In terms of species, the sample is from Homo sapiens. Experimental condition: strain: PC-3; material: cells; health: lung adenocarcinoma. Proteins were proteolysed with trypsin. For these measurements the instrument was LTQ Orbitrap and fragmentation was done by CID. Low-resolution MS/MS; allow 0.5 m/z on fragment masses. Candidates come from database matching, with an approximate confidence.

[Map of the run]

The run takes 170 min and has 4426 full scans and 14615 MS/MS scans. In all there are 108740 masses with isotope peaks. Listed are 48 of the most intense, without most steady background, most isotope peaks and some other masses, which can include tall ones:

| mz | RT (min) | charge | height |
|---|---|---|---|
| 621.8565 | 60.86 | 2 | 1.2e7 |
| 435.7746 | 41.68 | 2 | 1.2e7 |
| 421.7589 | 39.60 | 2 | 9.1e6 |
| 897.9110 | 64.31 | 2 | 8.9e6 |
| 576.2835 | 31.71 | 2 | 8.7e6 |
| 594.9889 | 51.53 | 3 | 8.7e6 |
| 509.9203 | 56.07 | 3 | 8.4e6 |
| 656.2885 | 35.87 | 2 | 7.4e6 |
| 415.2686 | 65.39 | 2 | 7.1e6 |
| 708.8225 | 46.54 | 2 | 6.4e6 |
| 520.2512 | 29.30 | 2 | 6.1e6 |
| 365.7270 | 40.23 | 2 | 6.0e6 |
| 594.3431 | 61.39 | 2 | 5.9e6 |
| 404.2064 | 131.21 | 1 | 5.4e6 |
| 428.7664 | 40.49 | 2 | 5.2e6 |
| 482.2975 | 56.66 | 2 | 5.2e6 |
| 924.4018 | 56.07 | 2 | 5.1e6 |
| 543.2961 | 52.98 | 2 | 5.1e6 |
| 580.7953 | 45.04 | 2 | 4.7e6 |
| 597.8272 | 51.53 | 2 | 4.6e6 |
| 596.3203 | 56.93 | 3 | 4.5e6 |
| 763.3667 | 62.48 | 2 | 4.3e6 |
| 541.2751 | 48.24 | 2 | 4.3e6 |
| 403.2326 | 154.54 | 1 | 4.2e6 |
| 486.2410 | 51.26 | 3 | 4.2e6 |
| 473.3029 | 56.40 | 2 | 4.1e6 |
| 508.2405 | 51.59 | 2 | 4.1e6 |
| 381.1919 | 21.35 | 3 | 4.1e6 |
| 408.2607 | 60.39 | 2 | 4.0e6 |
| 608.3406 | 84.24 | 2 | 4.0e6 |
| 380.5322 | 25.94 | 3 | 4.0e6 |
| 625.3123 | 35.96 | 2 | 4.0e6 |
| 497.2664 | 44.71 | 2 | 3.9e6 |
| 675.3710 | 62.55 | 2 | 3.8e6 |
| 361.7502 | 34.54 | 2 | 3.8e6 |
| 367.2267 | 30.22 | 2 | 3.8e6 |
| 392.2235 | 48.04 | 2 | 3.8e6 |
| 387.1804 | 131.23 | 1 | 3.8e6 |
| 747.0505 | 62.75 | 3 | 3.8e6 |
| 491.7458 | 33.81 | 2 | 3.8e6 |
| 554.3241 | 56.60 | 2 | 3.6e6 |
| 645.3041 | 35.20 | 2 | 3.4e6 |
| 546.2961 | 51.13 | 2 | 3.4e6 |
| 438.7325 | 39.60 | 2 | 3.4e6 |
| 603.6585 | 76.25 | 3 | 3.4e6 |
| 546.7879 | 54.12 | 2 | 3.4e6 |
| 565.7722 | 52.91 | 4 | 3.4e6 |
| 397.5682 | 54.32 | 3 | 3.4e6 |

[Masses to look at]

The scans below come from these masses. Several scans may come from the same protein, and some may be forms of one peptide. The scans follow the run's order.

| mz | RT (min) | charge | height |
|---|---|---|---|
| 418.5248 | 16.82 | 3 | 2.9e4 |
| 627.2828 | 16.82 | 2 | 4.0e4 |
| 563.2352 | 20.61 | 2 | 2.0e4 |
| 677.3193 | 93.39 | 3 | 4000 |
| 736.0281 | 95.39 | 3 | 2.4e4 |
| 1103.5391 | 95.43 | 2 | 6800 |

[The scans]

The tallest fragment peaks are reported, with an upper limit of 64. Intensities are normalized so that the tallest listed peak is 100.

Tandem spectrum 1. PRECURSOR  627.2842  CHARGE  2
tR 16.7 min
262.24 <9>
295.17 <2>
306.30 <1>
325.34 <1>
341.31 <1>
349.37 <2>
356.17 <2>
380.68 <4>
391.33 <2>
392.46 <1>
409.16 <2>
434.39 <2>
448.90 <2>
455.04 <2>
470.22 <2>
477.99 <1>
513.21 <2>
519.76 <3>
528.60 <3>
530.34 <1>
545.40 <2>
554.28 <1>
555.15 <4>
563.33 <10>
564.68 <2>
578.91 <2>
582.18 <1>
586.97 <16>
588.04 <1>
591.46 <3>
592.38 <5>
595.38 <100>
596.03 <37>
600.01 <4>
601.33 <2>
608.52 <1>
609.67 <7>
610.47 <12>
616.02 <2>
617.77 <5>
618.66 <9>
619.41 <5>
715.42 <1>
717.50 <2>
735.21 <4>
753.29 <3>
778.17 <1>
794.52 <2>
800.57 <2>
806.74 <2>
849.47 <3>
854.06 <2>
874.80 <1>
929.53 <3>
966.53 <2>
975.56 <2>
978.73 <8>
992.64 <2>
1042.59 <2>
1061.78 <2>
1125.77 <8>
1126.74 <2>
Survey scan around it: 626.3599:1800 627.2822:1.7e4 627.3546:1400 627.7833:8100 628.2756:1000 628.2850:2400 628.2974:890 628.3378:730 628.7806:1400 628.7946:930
Putative peptide: KM[+15.9949]ENC[+71.0371]LGESR
Estimated confidence: highly likely, 90%
Other contenders: nothing close
Identified fragments: 262.24 y2, 391.33 y3, 563.33 y9++, 618.66 precursor-H2O++, 849.47 y7, 992.64 b8, 1125.77 y9, 1126.74 y9 isotope

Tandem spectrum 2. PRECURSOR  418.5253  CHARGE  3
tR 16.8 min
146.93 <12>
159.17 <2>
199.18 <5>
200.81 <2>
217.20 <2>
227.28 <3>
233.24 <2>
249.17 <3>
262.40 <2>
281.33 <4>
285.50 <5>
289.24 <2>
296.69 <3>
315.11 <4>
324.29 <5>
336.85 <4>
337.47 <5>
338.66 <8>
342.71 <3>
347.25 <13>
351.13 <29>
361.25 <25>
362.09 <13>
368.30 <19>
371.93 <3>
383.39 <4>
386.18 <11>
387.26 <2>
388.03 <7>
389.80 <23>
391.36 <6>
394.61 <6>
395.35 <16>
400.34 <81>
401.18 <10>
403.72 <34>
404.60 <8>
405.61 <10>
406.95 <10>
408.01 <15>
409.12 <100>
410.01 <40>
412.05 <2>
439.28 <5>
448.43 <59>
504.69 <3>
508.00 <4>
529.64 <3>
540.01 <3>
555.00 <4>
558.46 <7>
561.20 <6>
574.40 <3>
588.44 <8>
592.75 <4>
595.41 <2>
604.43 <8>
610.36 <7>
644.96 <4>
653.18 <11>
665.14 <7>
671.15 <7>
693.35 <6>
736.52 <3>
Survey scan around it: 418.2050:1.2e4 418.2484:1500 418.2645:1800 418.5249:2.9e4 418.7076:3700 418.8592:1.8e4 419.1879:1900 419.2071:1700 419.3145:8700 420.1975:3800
Putative peptide: KM[+15.9949]ENC[+71.0371]LGESR
Estimated confidence: highly likely, 90%
Other contenders: nothing close
Identified fragments: 347.25 b5++, 368.30 y6++, 403.72 b6++, 448.43 y4, 561.20 y5, 693.35 b5

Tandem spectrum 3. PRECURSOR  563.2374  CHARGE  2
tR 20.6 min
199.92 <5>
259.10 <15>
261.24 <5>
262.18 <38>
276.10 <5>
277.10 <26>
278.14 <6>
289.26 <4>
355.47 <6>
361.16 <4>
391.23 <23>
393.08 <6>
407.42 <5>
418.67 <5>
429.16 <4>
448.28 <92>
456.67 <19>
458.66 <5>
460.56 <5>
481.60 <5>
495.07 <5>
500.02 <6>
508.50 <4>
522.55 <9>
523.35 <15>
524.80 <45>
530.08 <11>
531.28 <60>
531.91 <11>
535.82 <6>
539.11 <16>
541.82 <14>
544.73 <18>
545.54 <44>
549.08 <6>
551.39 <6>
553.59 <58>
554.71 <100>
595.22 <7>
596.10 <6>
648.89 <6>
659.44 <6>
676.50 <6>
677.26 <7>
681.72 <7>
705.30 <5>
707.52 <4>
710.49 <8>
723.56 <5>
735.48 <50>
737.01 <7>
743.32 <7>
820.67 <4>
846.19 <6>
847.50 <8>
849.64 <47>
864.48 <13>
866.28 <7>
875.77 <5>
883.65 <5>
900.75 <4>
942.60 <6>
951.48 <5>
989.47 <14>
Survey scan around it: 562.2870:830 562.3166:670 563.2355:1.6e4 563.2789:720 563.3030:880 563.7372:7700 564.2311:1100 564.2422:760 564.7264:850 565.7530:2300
Relative to scan 1, the neutral mass is about 128.09 Da lighter. Recurring here: scan 1's y2 and y7. Moved by the same mass: that scan's b8 to 864.48 (b7 here).
Putative peptide: M[+15.9949]ENC[+71.0371]LGESR
Estimated confidence: highly likely, 90%
Other contenders: nothing close
Identified fragments: 259.10 b2-H2O, 262.18 y2, 277.10 b2, 391.23 b3 or y3, 448.28 y4, 554.71 precursor-H2O++, 735.48 y6, 847.50 b7-NH3, 849.64 y7, 864.48 b7, 951.48 b8

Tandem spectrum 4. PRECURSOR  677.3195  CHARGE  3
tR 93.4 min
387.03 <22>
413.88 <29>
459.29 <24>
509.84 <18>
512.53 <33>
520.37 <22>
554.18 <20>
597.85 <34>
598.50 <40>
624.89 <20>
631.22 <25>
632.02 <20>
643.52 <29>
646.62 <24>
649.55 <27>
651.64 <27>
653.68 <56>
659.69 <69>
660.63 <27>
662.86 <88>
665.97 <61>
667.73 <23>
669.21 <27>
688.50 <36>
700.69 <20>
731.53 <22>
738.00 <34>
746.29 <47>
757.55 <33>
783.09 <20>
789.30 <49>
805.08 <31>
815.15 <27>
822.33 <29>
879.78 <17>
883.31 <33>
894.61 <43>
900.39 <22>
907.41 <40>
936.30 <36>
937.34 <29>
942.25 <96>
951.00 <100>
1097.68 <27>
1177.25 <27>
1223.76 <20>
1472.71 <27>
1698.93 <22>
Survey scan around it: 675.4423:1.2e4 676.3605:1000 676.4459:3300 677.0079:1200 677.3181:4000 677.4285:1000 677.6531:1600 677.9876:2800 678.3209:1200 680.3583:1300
Putative peptide: not identified

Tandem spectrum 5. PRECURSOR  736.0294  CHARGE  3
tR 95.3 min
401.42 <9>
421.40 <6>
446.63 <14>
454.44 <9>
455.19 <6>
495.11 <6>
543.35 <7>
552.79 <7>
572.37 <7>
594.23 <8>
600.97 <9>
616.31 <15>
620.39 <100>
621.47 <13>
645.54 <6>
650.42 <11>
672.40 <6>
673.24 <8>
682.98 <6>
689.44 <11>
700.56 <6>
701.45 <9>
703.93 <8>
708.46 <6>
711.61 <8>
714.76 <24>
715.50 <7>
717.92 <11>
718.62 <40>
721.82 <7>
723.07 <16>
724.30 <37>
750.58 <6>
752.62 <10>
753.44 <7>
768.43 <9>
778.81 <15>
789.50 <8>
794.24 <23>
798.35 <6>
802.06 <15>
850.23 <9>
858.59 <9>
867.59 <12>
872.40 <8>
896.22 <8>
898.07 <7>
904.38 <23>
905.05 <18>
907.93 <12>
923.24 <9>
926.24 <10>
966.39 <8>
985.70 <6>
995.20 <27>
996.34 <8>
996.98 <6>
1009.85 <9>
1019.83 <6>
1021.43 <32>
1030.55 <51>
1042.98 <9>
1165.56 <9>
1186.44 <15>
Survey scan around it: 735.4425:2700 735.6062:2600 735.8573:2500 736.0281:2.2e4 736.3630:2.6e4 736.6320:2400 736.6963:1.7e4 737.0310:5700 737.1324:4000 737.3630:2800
Putative peptide: QIFETIYYGALEASC[+71.0371]DLAK
Estimated confidence: highly likely, 90%
Other contenders: nothing close
Identified fragments: 446.63 y4, 454.44 y8++, 594.23 b10++, 620.39 y5, 621.47 y5 isotope, 650.42 b11++, 689.44 y6-H2O, 750.58 b13++, 778.81 y7, 794.24 b14++, 995.20 b17++, 1030.55 b18++

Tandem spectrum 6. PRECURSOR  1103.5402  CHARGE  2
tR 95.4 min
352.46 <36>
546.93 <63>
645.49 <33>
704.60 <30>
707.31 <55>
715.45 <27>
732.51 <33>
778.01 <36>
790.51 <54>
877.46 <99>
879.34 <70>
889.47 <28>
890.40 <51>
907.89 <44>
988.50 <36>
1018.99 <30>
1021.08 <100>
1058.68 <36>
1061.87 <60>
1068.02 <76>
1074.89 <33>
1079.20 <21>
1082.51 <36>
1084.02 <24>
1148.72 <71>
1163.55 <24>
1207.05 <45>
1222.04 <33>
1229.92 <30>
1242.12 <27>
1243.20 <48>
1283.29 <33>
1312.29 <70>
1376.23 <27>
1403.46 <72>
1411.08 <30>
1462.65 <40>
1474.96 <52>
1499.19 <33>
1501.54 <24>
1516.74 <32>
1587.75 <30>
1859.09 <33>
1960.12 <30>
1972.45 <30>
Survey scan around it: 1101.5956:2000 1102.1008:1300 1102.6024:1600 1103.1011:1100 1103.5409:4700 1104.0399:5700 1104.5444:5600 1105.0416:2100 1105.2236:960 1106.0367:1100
Putative peptide: QIFETIYYGALEASC[+71.0371]DLAK
Estimated confidence: highly likely, 90%
Other contenders: nothing close
Identified fragments: 707.31 y6, 715.45 b6-NH3, 732.51 b6, 877.46 b7-H2O, 889.47 y8-H2O, 1058.68 b8, 1148.72 y11, 1474.96 y13, 1587.75 y14

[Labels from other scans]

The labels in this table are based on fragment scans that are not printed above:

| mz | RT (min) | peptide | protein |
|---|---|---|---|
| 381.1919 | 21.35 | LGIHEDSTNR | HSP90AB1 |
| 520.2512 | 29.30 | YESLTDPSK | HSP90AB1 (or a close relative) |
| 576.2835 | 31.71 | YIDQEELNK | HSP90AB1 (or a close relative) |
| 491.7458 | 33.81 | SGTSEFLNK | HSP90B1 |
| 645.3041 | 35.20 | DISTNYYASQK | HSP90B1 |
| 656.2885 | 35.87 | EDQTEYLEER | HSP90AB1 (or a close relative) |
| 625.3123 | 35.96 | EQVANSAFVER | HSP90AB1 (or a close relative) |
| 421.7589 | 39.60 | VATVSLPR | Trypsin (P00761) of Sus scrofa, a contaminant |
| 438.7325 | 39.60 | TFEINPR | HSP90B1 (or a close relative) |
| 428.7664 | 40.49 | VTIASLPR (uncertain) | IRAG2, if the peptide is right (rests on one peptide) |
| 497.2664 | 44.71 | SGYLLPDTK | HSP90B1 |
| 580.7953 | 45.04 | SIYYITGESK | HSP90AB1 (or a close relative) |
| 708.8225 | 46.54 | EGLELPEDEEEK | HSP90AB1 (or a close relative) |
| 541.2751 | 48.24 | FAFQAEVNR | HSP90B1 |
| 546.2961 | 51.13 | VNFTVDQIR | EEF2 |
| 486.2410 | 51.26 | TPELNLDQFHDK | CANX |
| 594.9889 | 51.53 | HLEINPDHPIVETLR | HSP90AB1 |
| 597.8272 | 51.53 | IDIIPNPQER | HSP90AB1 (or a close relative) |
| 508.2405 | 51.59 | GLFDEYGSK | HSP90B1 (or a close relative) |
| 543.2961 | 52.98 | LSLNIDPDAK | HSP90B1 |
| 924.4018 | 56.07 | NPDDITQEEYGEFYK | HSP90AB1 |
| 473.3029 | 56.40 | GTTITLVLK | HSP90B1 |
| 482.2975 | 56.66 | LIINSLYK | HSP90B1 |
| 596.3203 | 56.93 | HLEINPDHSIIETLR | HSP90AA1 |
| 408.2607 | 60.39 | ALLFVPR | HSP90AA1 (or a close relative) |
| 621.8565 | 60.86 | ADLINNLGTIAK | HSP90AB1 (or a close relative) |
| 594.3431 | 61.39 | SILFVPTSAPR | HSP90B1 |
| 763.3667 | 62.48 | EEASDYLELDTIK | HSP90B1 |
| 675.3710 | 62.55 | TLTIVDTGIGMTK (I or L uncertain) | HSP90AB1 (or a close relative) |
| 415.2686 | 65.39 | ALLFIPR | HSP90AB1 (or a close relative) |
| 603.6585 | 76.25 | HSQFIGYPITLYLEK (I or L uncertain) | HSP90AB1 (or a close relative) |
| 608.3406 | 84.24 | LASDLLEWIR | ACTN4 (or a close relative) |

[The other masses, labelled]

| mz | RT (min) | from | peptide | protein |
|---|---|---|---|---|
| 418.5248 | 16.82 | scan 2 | KM[+15.9949]ENC[+71.0371]LGESR | LIMA1 |
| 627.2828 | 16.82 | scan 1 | KM[+15.9949]ENC[+71.0371]LGESR | LIMA1 |
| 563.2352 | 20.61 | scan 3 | M[+15.9949]ENC[+71.0371]LGESR | LIMA1 |
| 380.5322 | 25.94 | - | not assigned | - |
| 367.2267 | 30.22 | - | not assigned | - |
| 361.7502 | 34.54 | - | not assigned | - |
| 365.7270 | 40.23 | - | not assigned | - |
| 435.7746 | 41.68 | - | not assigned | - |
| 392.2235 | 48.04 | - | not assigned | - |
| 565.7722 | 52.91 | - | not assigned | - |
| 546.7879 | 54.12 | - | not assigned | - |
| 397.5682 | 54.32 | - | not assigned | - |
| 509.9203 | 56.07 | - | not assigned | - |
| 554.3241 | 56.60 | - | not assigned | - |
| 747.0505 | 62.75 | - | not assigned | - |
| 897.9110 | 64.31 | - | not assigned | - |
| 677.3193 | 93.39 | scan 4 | not assigned | - |
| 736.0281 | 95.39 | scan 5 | QIFETIYYGALEASC[+71.0371]DLAK | RRM1 |
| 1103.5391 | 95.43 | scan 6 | QIFETIYYGALEASC[+71.0371]DLAK | RRM1 |
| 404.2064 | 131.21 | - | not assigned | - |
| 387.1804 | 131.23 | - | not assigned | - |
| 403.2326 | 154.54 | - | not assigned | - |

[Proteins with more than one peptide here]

- Scans 1, 2 and 3: 2 peptides of LIM domain and actin-binding protein 1 (LIMA1, Q9UHB6). These scans cover residues 160-169 of its 759 residues.